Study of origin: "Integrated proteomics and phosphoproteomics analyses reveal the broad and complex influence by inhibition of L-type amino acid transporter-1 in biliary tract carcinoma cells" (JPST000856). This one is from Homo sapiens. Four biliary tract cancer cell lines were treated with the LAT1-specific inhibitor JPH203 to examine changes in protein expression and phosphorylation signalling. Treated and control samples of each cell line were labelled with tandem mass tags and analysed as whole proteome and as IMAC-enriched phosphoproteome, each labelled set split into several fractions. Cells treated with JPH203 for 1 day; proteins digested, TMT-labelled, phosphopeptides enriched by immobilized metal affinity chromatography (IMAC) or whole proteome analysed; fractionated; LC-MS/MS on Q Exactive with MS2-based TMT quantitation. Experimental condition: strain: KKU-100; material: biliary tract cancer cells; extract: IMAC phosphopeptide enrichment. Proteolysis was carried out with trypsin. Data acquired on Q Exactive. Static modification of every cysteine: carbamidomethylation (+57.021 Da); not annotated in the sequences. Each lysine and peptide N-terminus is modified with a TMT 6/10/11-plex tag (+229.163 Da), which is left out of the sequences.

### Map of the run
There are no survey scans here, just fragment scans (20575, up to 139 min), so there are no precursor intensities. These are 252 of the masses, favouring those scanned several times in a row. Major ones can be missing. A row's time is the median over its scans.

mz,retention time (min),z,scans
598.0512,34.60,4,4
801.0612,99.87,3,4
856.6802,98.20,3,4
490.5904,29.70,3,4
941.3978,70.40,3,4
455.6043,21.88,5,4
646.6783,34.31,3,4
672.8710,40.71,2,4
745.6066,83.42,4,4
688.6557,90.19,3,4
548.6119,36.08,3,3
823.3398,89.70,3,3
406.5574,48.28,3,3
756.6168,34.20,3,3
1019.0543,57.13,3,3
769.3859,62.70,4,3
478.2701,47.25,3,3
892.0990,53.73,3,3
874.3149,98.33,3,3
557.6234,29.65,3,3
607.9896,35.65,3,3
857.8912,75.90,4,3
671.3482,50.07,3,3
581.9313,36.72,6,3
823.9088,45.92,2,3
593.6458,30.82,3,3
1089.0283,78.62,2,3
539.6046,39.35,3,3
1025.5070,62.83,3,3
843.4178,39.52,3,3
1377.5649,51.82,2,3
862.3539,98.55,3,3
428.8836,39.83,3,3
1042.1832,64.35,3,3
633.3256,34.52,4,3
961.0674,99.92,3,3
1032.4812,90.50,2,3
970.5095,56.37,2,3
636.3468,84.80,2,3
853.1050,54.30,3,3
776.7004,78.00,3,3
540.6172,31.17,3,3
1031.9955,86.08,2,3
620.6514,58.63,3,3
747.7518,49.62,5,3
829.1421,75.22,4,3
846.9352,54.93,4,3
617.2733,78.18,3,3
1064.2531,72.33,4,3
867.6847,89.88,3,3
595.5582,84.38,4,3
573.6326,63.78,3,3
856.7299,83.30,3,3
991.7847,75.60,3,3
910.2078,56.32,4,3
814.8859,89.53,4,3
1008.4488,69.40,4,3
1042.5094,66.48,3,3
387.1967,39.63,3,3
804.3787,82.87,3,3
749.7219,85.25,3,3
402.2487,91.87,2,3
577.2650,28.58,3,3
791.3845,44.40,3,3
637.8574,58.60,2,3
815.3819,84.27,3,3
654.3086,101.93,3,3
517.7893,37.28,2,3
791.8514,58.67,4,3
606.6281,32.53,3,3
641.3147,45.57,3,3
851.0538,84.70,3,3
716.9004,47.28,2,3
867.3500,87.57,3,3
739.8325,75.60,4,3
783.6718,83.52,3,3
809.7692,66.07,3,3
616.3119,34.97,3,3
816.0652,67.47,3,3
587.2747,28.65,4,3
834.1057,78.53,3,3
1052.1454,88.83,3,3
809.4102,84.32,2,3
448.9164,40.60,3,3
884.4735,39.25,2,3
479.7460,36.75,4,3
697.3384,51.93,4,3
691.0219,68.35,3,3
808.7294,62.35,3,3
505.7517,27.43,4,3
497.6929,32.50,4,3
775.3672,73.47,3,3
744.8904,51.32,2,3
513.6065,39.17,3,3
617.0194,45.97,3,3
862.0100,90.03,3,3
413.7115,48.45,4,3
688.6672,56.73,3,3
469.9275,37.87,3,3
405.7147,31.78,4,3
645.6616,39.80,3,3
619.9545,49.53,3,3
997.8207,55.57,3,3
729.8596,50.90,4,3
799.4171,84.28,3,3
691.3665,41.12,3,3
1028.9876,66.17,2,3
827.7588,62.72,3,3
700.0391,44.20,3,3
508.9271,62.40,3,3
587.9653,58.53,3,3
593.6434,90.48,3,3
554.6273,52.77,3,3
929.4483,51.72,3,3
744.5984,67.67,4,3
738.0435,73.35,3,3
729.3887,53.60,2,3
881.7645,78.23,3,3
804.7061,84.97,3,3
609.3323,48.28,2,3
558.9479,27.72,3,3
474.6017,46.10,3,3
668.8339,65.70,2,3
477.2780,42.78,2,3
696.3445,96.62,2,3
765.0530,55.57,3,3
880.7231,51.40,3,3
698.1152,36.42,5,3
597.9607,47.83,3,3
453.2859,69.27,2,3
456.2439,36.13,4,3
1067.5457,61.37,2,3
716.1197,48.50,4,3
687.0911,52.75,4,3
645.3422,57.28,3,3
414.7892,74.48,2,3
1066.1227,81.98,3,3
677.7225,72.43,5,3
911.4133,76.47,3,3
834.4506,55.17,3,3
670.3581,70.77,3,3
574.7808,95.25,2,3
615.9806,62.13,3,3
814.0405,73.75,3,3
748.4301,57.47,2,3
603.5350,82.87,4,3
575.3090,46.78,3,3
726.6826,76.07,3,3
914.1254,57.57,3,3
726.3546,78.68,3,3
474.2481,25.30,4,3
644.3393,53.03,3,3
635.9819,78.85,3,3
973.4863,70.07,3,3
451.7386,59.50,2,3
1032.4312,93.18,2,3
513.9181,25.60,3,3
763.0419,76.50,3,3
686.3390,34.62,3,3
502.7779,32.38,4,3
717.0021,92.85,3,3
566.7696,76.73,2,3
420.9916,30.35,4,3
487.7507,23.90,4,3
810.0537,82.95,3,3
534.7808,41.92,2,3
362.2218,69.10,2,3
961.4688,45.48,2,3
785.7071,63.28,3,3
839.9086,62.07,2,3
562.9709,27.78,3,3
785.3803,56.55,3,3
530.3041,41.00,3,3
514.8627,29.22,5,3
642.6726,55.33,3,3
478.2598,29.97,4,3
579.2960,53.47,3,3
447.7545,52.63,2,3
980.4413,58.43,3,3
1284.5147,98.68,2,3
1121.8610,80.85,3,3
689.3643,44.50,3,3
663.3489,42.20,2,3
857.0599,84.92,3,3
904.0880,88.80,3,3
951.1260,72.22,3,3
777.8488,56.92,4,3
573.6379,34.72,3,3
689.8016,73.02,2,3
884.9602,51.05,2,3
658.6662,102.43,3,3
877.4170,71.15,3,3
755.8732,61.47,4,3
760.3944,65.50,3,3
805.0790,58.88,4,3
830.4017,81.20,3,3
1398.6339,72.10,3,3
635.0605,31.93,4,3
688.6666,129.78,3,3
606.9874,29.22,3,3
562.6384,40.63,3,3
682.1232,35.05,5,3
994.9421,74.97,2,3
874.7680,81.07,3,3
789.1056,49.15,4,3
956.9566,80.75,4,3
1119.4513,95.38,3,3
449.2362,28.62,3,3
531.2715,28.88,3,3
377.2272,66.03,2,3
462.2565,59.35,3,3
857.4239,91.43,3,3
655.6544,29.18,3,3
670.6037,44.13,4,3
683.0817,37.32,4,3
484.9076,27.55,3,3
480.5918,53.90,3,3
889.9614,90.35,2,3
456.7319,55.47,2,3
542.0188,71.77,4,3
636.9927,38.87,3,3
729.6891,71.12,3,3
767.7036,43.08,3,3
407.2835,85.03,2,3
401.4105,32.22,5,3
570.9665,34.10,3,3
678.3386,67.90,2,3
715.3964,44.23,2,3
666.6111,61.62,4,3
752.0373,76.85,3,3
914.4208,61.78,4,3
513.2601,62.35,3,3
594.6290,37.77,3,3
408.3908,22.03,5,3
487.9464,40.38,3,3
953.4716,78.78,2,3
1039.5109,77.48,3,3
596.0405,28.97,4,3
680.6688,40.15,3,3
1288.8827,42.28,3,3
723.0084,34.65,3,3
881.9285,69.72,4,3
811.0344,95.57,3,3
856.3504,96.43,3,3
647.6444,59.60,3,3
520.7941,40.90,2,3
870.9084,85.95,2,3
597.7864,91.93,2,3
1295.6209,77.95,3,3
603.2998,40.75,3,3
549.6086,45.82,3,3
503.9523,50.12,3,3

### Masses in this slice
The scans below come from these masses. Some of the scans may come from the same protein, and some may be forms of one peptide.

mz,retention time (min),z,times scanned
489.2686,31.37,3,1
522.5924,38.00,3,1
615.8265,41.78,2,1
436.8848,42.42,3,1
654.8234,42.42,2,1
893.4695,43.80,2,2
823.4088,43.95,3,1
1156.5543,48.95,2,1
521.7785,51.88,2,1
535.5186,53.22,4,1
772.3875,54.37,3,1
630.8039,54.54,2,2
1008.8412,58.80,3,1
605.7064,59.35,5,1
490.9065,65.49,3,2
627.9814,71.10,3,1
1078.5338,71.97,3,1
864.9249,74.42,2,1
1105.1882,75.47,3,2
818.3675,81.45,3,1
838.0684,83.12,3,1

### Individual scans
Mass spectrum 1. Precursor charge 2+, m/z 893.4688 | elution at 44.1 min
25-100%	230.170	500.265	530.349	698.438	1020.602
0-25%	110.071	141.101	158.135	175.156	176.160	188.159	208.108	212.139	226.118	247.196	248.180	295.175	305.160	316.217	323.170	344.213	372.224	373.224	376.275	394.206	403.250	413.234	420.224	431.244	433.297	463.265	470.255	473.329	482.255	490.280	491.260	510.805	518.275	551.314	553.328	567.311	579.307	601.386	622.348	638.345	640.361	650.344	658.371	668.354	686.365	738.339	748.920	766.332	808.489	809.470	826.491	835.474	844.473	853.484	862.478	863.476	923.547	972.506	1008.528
Suggested sequence: NSS[+79.9663]PAPPQPAPGK (confident, 99%)
From: Cyclin-dependent kinase 12 (CDK12, Q9NYV4)
Fragment assignments:
226.118: int PQ
230.170: tag ion
316.217: a1
323.170: int PPQ
344.213: b1
376.275: y1
394.206: int APPQ
403.250: a2
413.234: b2-H2O
420.224: int PPQP
431.244: b2
433.297: y2
491.260: int PAPPQ
500.265: b3-H3PO4
510.805: y8^2
530.349: y3
601.386: y4
668.354: b5-H3PO4
698.438: y5
738.339: a5
766.332: b5
809.470: y6-NH3
826.491: y6
844.473: p-H3PO4^2
923.547: y7
1020.602: y8

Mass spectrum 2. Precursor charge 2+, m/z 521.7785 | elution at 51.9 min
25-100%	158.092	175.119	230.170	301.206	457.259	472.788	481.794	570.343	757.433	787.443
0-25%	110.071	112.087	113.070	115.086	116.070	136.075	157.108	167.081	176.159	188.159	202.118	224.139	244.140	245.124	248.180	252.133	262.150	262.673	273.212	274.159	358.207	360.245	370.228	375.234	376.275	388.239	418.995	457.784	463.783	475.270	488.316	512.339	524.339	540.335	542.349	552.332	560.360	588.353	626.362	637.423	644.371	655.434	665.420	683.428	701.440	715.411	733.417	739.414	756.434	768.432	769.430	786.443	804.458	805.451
Suggested sequence: ASS[+79.9663]LLSR (fairly confident, 90%) or AS[+79.9663]SLLSR (doubtful, 5%)
The doubt is over which residue is modified.
From: Protein PRRC2A (PRRC2A, P48634)
Fragment assignments (top candidate):
112.087: immonium R-NH3
157.108: y1-H2O
158.092: y1-NH3
175.119: y1
230.170: tag ion
244.140: y2-H2O
245.124: y2-NH3
262.150: y2
273.212: a1
301.206: b1
358.207: y3-NH3
360.245: a2
370.228: b2-H2O
375.234: y3
388.239: b2
457.259: b3-H3PO4
472.788: p-H3PO4^2
488.316: y4
570.343: b4-H3PO4
644.371: y6-H3PO4
683.428: b5-H3PO4

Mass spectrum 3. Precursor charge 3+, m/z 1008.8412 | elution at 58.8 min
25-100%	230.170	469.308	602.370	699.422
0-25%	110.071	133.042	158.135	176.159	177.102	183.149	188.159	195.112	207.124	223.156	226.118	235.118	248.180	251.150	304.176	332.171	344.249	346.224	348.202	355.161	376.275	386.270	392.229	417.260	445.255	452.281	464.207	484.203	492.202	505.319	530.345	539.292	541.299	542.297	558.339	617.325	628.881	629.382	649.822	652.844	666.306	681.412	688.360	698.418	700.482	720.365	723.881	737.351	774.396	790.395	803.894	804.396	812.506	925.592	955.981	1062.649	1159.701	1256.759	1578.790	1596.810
Suggested sequence: RT[+79.9663]PTM[+15.9949]PQEEAAACPPHILPPEK (fairly confident, 90%) or RTPT[+79.9663]M[+15.9949]PQEEAAACPPHILPPEK (doubtful, 10%)
The doubt is over which residue is modified.
From: Cyclin-dependent kinase 12 (CDK12, Q9NYV4)
Fragment assignments (top candidate):
110.071: immonium H
133.042: immonium C(cam)
195.112: int PP
207.124: int PH-CO
223.156: int HI-CO
226.118: int PQ
230.170: tag ion
235.118: int PH
251.150: int HI
332.171: int PPH
348.202: int PHI
355.161: int PQE
376.275: y1
386.270: b1
445.255: int PPHI
469.308: b2-H3PO4
484.203: int PQEE
492.202: int CPPH
505.319: y2
539.292: a2
558.339: int PPHIL
602.370: y3
628.881: y9^2
629.382: y9^2 13C
681.412: y4-H2O
699.422: y4
720.365: b11-H3PO4^2
812.506: y5
925.592: y6
1062.649: y7
1159.701: y8
1256.759: y9

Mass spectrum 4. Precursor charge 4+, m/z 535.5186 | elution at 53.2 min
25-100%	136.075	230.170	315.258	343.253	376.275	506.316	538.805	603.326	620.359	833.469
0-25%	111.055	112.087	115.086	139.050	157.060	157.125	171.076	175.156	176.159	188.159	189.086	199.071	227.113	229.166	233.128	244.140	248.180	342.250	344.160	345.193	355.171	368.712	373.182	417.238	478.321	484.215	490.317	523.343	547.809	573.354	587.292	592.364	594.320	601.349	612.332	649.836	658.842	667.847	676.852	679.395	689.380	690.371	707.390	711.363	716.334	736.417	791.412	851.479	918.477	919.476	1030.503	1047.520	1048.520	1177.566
Suggested sequence: LYNSEESRPYT[+79.9663]NK (confident, 98%)
From: Cyclin-dependent kinase 12 (CDK12, Q9NYV4)
Fragment assignments:
112.087: immonium R-NH3
136.075: immonium Y
230.170: tag ion
244.140: int SR
315.258: a1
343.253: b1
355.171: int ESR-H2O
368.712: y4-H3PO4^2
373.182: int ESR
376.275: y1
417.238: y5-H3PO4^2
478.321: a2
490.317: y2
506.316: b2
538.805: y7-H3PO4^2
573.354: y3-H3PO4
592.364: a3
603.326: b3-NH3
620.359: b3
667.847: y9-H3PO4^2
679.395: a4
689.380: b4-H2O
707.390: b4
711.363: y10-H3PO4^2
736.417: y4-H3PO4
833.469: y5-H3PO4

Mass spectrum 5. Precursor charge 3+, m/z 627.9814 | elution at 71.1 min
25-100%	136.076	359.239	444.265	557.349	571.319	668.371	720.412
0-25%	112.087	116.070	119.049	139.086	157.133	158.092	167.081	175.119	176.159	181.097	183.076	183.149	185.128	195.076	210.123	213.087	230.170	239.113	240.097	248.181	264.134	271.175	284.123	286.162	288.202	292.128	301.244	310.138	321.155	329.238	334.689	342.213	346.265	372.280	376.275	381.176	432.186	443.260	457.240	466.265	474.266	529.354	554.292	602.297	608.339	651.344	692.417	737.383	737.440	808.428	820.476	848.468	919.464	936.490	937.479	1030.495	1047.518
Suggested sequence: VDLYQQAS[+79.9663]PPDALR (confident, 99%)
From: Protein PRRC2A (PRRC2A, P48634)
Fragment assignments:
112.087: immonium R-NH3
136.076: immonium Y
157.133: int AL-CO
158.092: y1-NH3
175.119: y1
185.128: int AL
213.087: int PD
230.170: tag ion
264.134: int YQ-CO
271.175: y2-NH3
284.123: int PDA
286.162: y5^2
288.202: y2
292.128: int YQ
301.244: a1
310.138: int PPD
329.238: b1
334.689: y6^2
342.213: y3-NH3
359.239: y3
381.176: int PPDA
444.265: b2
457.240: y4-NH3
474.266: y4
529.354: a3
554.292: y5-NH3
557.349: b3
571.319: y5
651.344: y6-NH3
668.371: y6
692.417: a4
720.412: b4
808.428: y8-H3PO4
820.476: a5
848.468: b5
936.490: y9-H3PO4

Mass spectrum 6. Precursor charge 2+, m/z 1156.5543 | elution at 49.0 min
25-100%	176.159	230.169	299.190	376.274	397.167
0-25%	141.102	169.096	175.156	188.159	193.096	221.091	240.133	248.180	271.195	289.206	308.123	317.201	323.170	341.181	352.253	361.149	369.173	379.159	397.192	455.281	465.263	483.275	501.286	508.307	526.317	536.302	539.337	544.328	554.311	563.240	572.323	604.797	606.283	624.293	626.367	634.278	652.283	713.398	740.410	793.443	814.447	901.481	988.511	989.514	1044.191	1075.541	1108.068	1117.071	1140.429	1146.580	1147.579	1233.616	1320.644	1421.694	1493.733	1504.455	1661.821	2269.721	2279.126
Suggested sequence: S[+79.9663]PSAPAATSSASSSTSSYK (confident, 98%)
From: Leucine-rich repeat-containing protein 41 (LRRC41, Q15345)
Fragment assignments:
230.169: tag ion
240.133: int APA
341.181: int PAAT
369.173: a1
376.274: y1
397.167: b1
483.275: b3-H3PO4
539.337: y2
554.311: b4-H3PO4
563.240: b3-H2O
624.293: a4
626.367: y3
634.278: b4-H2O
652.283: b4
713.398: y4
793.443: b7-H3PO4
814.447: y5
901.481: y6
988.511: y7
1075.541: y8
1146.580: y9
1147.579: y9 13C
1233.616: y10
1320.644: y11
1421.694: y12

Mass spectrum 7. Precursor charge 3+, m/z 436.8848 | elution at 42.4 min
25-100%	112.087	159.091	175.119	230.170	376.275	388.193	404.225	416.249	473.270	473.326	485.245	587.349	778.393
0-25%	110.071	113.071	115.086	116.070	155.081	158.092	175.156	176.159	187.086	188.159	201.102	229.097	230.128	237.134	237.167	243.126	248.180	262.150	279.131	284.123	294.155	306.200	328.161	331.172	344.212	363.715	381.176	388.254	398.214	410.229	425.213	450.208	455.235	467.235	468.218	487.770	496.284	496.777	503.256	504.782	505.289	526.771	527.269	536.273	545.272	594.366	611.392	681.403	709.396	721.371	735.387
Suggested sequence: WGPRPGS[+79.9663]SR (leaning, 75%) or WGPRPGSS[+79.9663]R (doubtful, 20%)
The doubt is over which residue is modified.
From: Protein PRRC2A (PRRC2A, P48634)
Fragment assignments (top candidate):
112.087: immonium R-NH3
158.092: y1-NH3
159.091: immonium W
175.119: y1
230.170: tag ion
243.126: y5-H3PO4^2
262.150: y2
331.172: y3-H3PO4
363.715: b4^2
388.193: y4-H3PO4
388.254: a1
398.214: y8-H3PO4^2
404.225: p-H3PO4^3
416.249: b1
473.270: b2
485.245: y5-H3PO4
709.396: b4-NH3

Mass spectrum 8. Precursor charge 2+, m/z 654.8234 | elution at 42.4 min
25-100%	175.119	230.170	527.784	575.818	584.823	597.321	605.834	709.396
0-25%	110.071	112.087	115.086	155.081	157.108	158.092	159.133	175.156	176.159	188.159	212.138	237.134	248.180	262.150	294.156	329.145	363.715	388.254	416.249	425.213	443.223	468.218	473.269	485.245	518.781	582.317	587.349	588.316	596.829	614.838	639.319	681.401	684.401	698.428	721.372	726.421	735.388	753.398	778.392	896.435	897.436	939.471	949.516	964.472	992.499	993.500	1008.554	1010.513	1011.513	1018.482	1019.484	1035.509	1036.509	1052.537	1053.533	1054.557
Suggested sequence: WGPRPGS[+79.9663]SR (fairly confident, 90%) or WGPRPGSS[+79.9663]R (doubtful, 5%)
The doubt is over which residue is modified.
From: Protein PRRC2A (PRRC2A, P48634)
Fragment assignments (top candidate):
112.087: immonium R-NH3
157.108: y1-H2O
158.092: y1-NH3
175.119: y1
230.170: tag ion
262.150: y2
363.715: b4^2
388.254: a1
416.249: b1
473.269: b2
485.245: y5-H3PO4
518.781: b8-H3PO4^2
605.834: p-H3PO4^2
698.428: a4
709.396: b4-NH3
726.421: b4
949.516: b7-H3PO4

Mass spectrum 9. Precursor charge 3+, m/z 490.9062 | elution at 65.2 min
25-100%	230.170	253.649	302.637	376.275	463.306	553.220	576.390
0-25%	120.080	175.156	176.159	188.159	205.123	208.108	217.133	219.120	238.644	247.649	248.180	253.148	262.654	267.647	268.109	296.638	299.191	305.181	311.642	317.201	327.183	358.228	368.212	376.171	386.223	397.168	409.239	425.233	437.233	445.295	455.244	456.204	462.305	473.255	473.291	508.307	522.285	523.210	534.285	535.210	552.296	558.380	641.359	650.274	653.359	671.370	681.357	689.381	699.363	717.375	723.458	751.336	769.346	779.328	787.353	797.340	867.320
Suggested sequence: SS[+79.9663]S[+79.9663]PFLSK (tentative, 55%) or S[+79.9663]SS[+79.9663]PFLSK (tentative, 40%)
The doubt is over which residue is modified.
From: Cyclin-dependent kinase 12 (CDK12, Q9NYV4)
Fragment assignments (top candidate):
120.080: immonium F
230.170: tag ion
317.201: b1
376.275: y1
386.223: b2-H3PO4
445.295: y2-H2O
456.204: a2
463.306: y2
553.220: b3-H3PO4
558.380: y3-H2O
576.390: y3
650.274: b4-H3PO4
723.458: y4
797.340: b5-H3PO4

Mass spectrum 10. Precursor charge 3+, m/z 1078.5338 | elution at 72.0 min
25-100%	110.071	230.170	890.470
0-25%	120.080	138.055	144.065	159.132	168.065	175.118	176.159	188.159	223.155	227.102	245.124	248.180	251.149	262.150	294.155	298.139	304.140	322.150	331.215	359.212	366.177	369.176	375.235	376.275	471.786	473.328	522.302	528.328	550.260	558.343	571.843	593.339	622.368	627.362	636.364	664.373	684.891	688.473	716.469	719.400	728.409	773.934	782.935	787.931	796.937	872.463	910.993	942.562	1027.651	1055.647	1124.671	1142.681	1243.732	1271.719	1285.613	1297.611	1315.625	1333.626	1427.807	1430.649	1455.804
Suggested sequence: EKPELSEPSHLN[+0.9840]GPS[+79.9663]SDPEAAFLSR (fairly confident, 90%)
From: Serine/threonine-protein kinase WNK1 (WNK1, Q9H4A3)
Fragment assignments:
110.071: immonium H
120.080: immonium F
175.118: y1
223.155: int HL-CO
227.102: int PE
230.170: tag ion
245.124: y2-NH3
251.149: int HL
262.150: y2
298.139: int PEA
304.140: int PSH-H2O
322.150: int PSH
331.215: a1
359.212: b1
366.177: int HLN[+0.9840]
369.176: int PEAA
375.235: y3
471.786: b4^2
522.302: y4
528.328: b5^2
550.260: int PSHLN[+0.9840]
571.843: b6^2
593.339: y5
627.362: b7-H2O^2
636.364: b7^2
664.373: y6
684.891: b8^2
688.473: a2
716.469: b2
719.400: b9-H2O^2
728.409: b9^2
787.931: b10-H2O^2
796.937: b10^2
872.463: y8-H2O
890.470: y8
910.993: b12^2
942.562: b4
1027.651: a5
1055.647: b5
1124.671: b6-H2O
1142.681: b6
1243.732: a7
1271.719: b7
1285.613: b19^2
1315.625: y13-H3PO4
1427.807: a9
1430.649: y14-H3PO4
1455.804: b9

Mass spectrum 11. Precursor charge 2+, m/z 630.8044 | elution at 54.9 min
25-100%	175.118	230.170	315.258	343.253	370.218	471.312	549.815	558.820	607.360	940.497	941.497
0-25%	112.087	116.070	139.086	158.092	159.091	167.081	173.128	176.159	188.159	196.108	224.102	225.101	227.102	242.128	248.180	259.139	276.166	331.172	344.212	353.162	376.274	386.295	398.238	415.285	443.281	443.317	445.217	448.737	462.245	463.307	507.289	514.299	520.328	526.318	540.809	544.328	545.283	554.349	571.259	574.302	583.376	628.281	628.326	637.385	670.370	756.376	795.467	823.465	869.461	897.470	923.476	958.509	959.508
Suggested sequence: IQM[+15.9949]T[+79.9663]WTR (confident, 99%)
From: Solute carrier family 12 member 4 (SLC12A4, Q9UP95)
Fragment assignments:
112.087: immonium R-NH3
158.092: y1-NH3
159.091: immonium W
175.118: y1
230.170: tag ion
259.139: y2-NH3
276.166: y2
315.258: a1
343.253: b1
443.317: a2
445.217: y3-NH3
462.245: y3
471.312: b2
545.283: y4-H3PO4
554.349: b3-CH4SO

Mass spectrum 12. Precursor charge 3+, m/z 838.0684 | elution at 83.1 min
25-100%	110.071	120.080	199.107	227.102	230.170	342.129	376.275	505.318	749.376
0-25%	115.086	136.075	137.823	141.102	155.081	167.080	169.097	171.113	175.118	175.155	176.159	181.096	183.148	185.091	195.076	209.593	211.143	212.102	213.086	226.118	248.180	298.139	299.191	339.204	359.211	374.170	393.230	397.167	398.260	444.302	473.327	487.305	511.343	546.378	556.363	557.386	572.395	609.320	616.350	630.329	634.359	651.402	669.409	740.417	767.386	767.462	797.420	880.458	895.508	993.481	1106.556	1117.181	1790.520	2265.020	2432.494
Suggested sequence: S[+79.9663]VIGTPEFM[+15.9949]APEMYEEK (tentative, 55%) or S[+79.9663]VIGTPEFMAPEM[+15.9949]YEEK (tentative, 40%)
The doubt is over which residue is modified.
From: Serine/threonine-protein kinase WNK1 (WNK1, Q9H4A3) (or a close relative)
Fragment assignments (top candidate):
120.080: immonium F
136.075: immonium Y
230.170: tag ion
298.139: int APE
374.170: int PEF
376.275: y1
397.167: b1
398.260: b2-H3PO4
487.305: y2-H2O
505.318: y2
511.343: b3-H3PO4
609.320: b3
616.350: y3-H2O
634.359: y3
669.409: b5-H3PO4
749.376: b5-H2O
767.386: b5
797.420: y4
895.508: b7-H3PO4
993.481: b7

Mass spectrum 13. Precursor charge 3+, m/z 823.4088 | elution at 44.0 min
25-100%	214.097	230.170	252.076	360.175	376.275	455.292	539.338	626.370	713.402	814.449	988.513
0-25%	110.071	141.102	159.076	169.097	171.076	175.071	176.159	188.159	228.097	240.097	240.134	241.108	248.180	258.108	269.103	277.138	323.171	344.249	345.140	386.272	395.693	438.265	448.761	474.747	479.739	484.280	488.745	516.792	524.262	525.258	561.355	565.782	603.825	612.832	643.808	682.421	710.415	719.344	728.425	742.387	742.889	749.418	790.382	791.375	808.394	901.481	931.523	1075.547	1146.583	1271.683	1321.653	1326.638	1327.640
Relative to scan 6, the neutral mass is about 156.11 Da heavier. Recurring here: that scan's y2, y3, y4, y5, y6, y7, y8 and y9. Moved by the same mass: that scan's b4 to 808.394 (b5 here).
Suggested sequence: RS[+79.9663]PSAPAATSSASSSTSSYK (confident, 98%)
From: Leucine-rich repeat-containing protein 41 (LRRC41, Q15345)
Fragment assignments:
141.102: int AP-CO
159.076: int SA
169.097: int AP
175.071: int SS
230.170: tag ion
240.134: int APA
277.138: b2^2
360.175: b4-H2O^2
376.275: y1
386.272: b1
395.693: b5-H2O^2
455.292: b2-H3PO4
479.739: b7-H2O^2
488.745: b7^2
524.262: b8^2
539.338: y2
565.782: b9-H2O^2
612.832: b11-H3PO4^2
626.370: y3
710.415: b5-H3PO4
713.402: y4
719.344: b4-H2O
790.382: b5-H2O
808.394: b5
814.449: y5
901.481: y6
988.513: y7
1075.547: y8
1146.583: y9

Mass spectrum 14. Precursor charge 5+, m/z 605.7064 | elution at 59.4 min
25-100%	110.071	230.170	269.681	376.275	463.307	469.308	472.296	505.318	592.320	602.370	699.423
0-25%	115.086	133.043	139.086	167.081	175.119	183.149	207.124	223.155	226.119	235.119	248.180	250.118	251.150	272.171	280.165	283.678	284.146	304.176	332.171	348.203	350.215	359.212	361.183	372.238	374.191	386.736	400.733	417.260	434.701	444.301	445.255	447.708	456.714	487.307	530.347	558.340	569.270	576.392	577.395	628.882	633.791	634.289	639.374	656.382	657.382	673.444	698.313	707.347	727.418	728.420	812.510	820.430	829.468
Same neutral mass as scan 3, in a different charge state. Shared peaks include that scan's y1, y2, y3, y4, y5 and y9^2.
Suggested sequence: RT[+79.9663]PTM[+15.9949]PQEEAAACPPHILPPEK (confident, 98%)
From: Cyclin-dependent kinase 12 (CDK12, Q9NYV4)
Fragment assignments:
110.071: immonium H
133.043: immonium C(cam)
207.124: int PH-CO
223.155: int HI-CO
226.119: int PQ
230.170: tag ion
235.119: int PH
251.150: int HI
284.146: b2^2
332.171: int PPH
348.203: int PHI
350.215: y4^2
374.191: b4-H2O^2
376.275: y1
445.255: int PPHI
447.708: b5-H2O^2
456.714: b5^2
469.308: b2-H3PO4
487.307: y2-H2O
505.318: y2
558.340: int PPHIL
569.270: b7^2
602.370: y3
628.882: y9^2
633.791: b8^2
634.289: b8^2 13C
698.313: b9^2
699.423: y4
812.510: y5

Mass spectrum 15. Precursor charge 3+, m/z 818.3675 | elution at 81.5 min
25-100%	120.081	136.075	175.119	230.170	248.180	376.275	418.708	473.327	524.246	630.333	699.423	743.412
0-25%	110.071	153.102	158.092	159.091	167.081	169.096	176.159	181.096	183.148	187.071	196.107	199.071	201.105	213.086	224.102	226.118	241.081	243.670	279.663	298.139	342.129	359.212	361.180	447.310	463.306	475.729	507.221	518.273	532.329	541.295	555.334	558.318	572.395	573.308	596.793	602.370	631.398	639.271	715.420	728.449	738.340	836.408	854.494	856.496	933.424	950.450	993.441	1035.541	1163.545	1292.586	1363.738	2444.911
Suggested sequence: RGDYDNLEGLS[+79.9663]WVDYGER (confident, 99%)
From: Solute carrier family 12 member 4 (SLC12A4, Q9UP95)
Fragment assignments:
136.075: immonium Y
158.092: y1-NH3
159.091: immonium W
175.119: y1
181.096: y3^2
230.170: tag ion
279.663: b3^2
361.180: y3
418.708: b5^2
475.729: b6^2
507.221: y4-NH3
524.246: y4
541.295: b3-NH3
558.318: b3
596.793: b8^2
639.271: y5
738.340: y6
836.408: b5
933.424: b6-NH3
950.450: b6
993.441: y8-H3PO4
1163.545: y10-H3PO4
1292.586: y11-H3PO4

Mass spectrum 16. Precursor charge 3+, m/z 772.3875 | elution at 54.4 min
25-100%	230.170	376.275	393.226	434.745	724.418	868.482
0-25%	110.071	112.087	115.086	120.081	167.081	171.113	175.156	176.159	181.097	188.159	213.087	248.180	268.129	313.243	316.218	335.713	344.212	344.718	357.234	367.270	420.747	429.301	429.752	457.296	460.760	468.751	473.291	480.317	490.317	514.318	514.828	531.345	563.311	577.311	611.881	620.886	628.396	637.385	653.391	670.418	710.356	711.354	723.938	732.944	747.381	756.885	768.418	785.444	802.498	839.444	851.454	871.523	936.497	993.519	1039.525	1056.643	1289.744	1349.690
Suggested sequence: NIGRDT[+79.9663]PTSAGPNSFNK via the M+1 peak (fairly confident, 95%)
From: PEST proteolytic signal-containing nuclear protein (PCNP, Q8WW12)
Fragment assignments:
112.087: immonium R-NH3
120.081: immonium F
171.113: int IG
230.170: tag ion
316.218: a1
335.713: b4^2
344.212: b1
376.275: y1
393.226: b5^2
429.301: a2
434.745: b6-H3PO4^2
457.296: b2
473.291: y2-NH3
490.317: y2
514.318: b3
577.311: b9-H3PO4^2
637.385: y3
653.391: b4-NH3
670.418: b4
724.418: y4
768.418: b5-NH3
785.444: b5
868.482: b6-H3PO4

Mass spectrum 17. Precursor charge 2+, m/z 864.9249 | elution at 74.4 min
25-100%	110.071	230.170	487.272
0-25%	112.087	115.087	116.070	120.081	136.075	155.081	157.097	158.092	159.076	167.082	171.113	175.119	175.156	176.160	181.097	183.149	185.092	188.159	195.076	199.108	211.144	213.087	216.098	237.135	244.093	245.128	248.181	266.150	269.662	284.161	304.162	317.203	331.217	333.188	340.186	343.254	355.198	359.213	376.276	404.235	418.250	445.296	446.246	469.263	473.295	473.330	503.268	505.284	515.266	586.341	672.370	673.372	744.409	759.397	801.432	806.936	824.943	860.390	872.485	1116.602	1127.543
Suggested sequence: ESS[+79.9663]PFLSPLEASR (confident, 98%)
From: Solute carrier family 12 member 4 (SLC12A4, Q9UP95)
Fragment assignments:
112.087: immonium R-NH3
120.081: immonium F
158.092: y1-NH3
175.119: y1
230.170: tag ion
245.128: y2-NH3
331.217: a1
333.188: y3
340.186: int PLE
359.213: b1
418.250: a2
446.246: b2
515.266: b3-H3PO4
672.370: y6
759.397: y7
872.485: y8
1116.602: y10

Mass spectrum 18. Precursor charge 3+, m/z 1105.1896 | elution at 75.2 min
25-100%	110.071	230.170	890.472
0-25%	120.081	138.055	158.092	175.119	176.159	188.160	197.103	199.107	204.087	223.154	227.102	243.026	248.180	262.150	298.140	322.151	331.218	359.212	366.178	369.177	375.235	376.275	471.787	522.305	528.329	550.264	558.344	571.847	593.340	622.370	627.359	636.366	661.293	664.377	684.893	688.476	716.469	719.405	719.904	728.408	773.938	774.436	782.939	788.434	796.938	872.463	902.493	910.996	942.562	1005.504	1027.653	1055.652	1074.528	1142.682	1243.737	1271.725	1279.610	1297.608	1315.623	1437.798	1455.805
Compared with scan 10, this peptide measures about 79.97 Da heavier. Recurring here: that scan's b12^2, y1, y2, y3, y4, y5, y6 and y8.
Suggested sequence: EKPELSEPSHLN[+0.9840]GPS[+79.9663]S[+79.9663]DPEAAFLSR (leaning, 75%) or EKPELSEPSHLNGPS[+79.9663]S[+79.9663]DPEAAFLSR via the M+1 peak (doubtful, 10%)
Deamidation and a 13C precursor both add about 1 Da.
From: Serine/threonine-protein kinase WNK1 (WNK1, Q9H4A3)
Fragment assignments (top candidate):
110.071: immonium H
120.081: immonium F
158.092: y1-NH3
175.119: y1
199.107: int PE-CO
227.102: int PE
230.170: tag ion
262.150: y2
298.140: int PEA
322.151: int PSH
331.218: a1
359.212: b1
366.178: int HLN[+0.9840]
369.177: int PEAA
375.235: y3
471.787: b4^2
522.305: y4
528.329: b5^2
550.264: int PSHLN[+0.9840]
571.847: b6^2
593.340: y5
627.359: b7-H2O^2
636.366: b7^2
664.377: y6
684.893: b8^2
688.476: a2
716.469: b2
719.405: b9-H2O^2
719.904: b9-H2O^2 13C
728.408: b9^2
796.938: b10^2
872.463: y8-H2O
890.472: y8
910.996: b12^2
942.562: b4
1005.504: y9
1027.653: a5
1055.652: b5
1074.528: y10-H3PO4
1142.682: b6
1243.737: a7
1271.725: b7
1437.798: b9-H2O
1455.805: b9

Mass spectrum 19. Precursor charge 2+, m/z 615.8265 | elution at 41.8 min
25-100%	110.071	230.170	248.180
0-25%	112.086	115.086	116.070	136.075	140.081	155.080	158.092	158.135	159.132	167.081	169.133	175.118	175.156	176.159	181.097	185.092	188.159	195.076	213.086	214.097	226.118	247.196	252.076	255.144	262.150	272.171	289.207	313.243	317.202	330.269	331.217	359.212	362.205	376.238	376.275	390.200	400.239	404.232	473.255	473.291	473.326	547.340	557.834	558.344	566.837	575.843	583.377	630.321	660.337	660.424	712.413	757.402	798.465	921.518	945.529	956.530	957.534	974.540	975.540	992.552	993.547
Suggested sequence: SSS[+79.9663]LGNK (fairly confident, 85%)
From: Serine/threonine-protein kinase WNK1 (WNK1, Q9H4A3) (or a close relative)
Fragment assignments:
230.170: tag ion
289.207: a1
317.202: b1
376.238: a2
376.275: y1
404.232: b2
473.255: b3-H3PO4
473.291: y2-NH3
547.340: y3
566.837: p-H3PO4^2
660.424: y4
757.402: b6-H3PO4

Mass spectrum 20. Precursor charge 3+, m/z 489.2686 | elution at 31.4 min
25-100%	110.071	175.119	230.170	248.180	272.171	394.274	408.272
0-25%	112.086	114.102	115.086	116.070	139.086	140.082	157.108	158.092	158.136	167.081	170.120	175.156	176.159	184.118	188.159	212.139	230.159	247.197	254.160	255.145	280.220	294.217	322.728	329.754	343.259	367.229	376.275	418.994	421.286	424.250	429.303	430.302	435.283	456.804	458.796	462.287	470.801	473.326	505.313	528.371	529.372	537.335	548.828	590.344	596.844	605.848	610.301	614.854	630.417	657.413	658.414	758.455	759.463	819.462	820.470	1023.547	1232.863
Suggested sequence: KGPQASS[+79.9663]PR (leaning, 80%) or KGPQAS[+79.9663]SPR (doubtful, 15%)
The doubt is over which residue is modified.
From: RNA exonuclease 1 homolog (REXO1, Q8N1G1)
Fragment assignments (top candidate):
112.086: immonium R-NH3
157.108: y1-H2O
158.092: y1-NH3
175.119: y1
230.170: tag ion
254.160: y2-H2O
255.145: y2-NH3
272.171: y2
294.217: b1^2
322.728: b2^2
435.283: b4^2
462.287: b5-NH3^2
470.801: b5^2
505.313: b6-H2O^2
548.828: b7-H3PO4^2

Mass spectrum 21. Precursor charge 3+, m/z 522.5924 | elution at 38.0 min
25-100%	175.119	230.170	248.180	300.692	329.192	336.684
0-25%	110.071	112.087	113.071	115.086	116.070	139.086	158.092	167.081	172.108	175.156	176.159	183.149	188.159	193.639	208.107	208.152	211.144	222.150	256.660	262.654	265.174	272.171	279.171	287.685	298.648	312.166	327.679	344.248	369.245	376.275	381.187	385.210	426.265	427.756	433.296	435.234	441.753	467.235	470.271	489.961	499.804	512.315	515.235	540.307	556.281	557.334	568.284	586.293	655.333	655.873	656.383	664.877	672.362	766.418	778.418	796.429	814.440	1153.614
Suggested sequence: RGNDPLTSS[+79.9663]PGR (leaning, 65%) or RGNDPLTS[+79.9663]SPGR (doubtful, 15%) or RGNDPLT[+79.9663]SSPGR (doubtful, 15%)
The doubt is over which residue is modified.
From: DNA replication licensing factor MCM2 (MCM2, P49736)
Fragment assignments (top candidate):
112.087: immonium R-NH3
158.092: y1-NH3
175.119: y1
183.149: int PL-CO
193.639: b1^2
211.144: int PL
222.150: b2^2
230.170: tag ion
279.171: b3^2
312.166: y3-NH3
327.679: b4-H2O^2
329.192: y3
336.684: b4^2
385.210: b5^2
426.265: b2-NH3
441.753: b6^2
540.307: b3-NH3
557.334: b3
586.293: y6-H3PO4
655.333: b4-NH3
672.362: b4
796.429: y8-H3PO4

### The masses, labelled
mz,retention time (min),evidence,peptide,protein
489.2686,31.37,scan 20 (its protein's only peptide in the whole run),KGPQASS[+79.9663]PR (site uncertain),REXO1 (rests on one peptide)
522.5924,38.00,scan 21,RGNDPLTSS[+79.9663]PGR (site uncertain),MCM2
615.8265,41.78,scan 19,SSS[+79.9663]LGNK,WNK1 (or a close relative)
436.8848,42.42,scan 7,WGPRPGS[+79.9663]SR (site uncertain),PRRC2A
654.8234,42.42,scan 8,WGPRPGS[+79.9663]SR (site uncertain),PRRC2A
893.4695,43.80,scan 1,NSS[+79.9663]PAPPQPAPGK,CDK12
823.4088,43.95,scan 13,RS[+79.9663]PSAPAATSSASSSTSSYK,LRRC41
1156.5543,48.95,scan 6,S[+79.9663]PSAPAATSSASSSTSSYK,LRRC41
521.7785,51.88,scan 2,ASS[+79.9663]LLSR (site uncertain),PRRC2A
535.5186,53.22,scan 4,LYNSEESRPYT[+79.9663]NK,CDK12
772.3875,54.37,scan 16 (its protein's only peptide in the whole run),NIGRDT[+79.9663]PTSAGPNSFNK via the M+1 peak,PCNP (rests on one peptide)
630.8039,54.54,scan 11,IQM[+15.9949]T[+79.9663]WTR,SLC12A4
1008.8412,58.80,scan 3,RT[+79.9663]PTM[+15.9949]PQEEAAACPPHILPPEK (site uncertain),CDK12
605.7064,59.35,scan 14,RT[+79.9663]PTM[+15.9949]PQEEAAACPPHILPPEK,CDK12
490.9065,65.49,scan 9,SS[+79.9663]S[+79.9663]PFLSK (site uncertain),CDK12
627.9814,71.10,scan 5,VDLYQQAS[+79.9663]PPDALR,PRRC2A
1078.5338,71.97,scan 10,EKPELSEPSHLN[+0.9840]GPS[+79.9663]SDPEAAFLSR,WNK1
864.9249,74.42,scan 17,ESS[+79.9663]PFLSPLEASR,SLC12A4
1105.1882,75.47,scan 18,EKPELSEPSHLN[+0.9840]GPS[+79.9663]S[+79.9663]DPEAAFLSR (uncertain),WNK1
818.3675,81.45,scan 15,RGDYDNLEGLS[+79.9663]WVDYGER,SLC12A4
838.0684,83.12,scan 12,S[+79.9663]VIGTPEFM[+15.9949]APEMYEEK (site uncertain),WNK1 (or a close relative)

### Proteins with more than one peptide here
- Scans 1, 3, 4, 9 and 14: 4 peptides of Cyclin-dependent kinase 12 (CDK12, Q9NYV4). These scans cover residues 332-339, 883-895, 1081-1093 and 1243-1264 of its 1490 residues.
- Scans 2, 5, 7 and 8: 3 peptides of Protein PRRC2A (PRRC2A, P48634). These scans cover residues 158-164, 926-934 and 2106-2119 of its 2157 residues.
- Scans 6 and 13: 2 peptides of Leucine-rich repeat-containing protein 41 (LRRC41, Q15345). These scans cover residues 356-375 of its 812 residues.
- Scans 10, 12, 18 and 19: 3 peptides of Serine/threonine-protein kinase WNK1 (WNK1, Q9H4A3). These scans cover residues 382-398, 1997-2021 and 2138-2144 of its 2382 residues. 2 of the peptides could also come from a close relative.
- Scans 11, 15 and 17: 3 peptides of Solute carrier family 12 member 4 (SLC12A4, Q9UP95). These scans cover residues 14-31, 45-57 and 980-986 of its 1085 residues.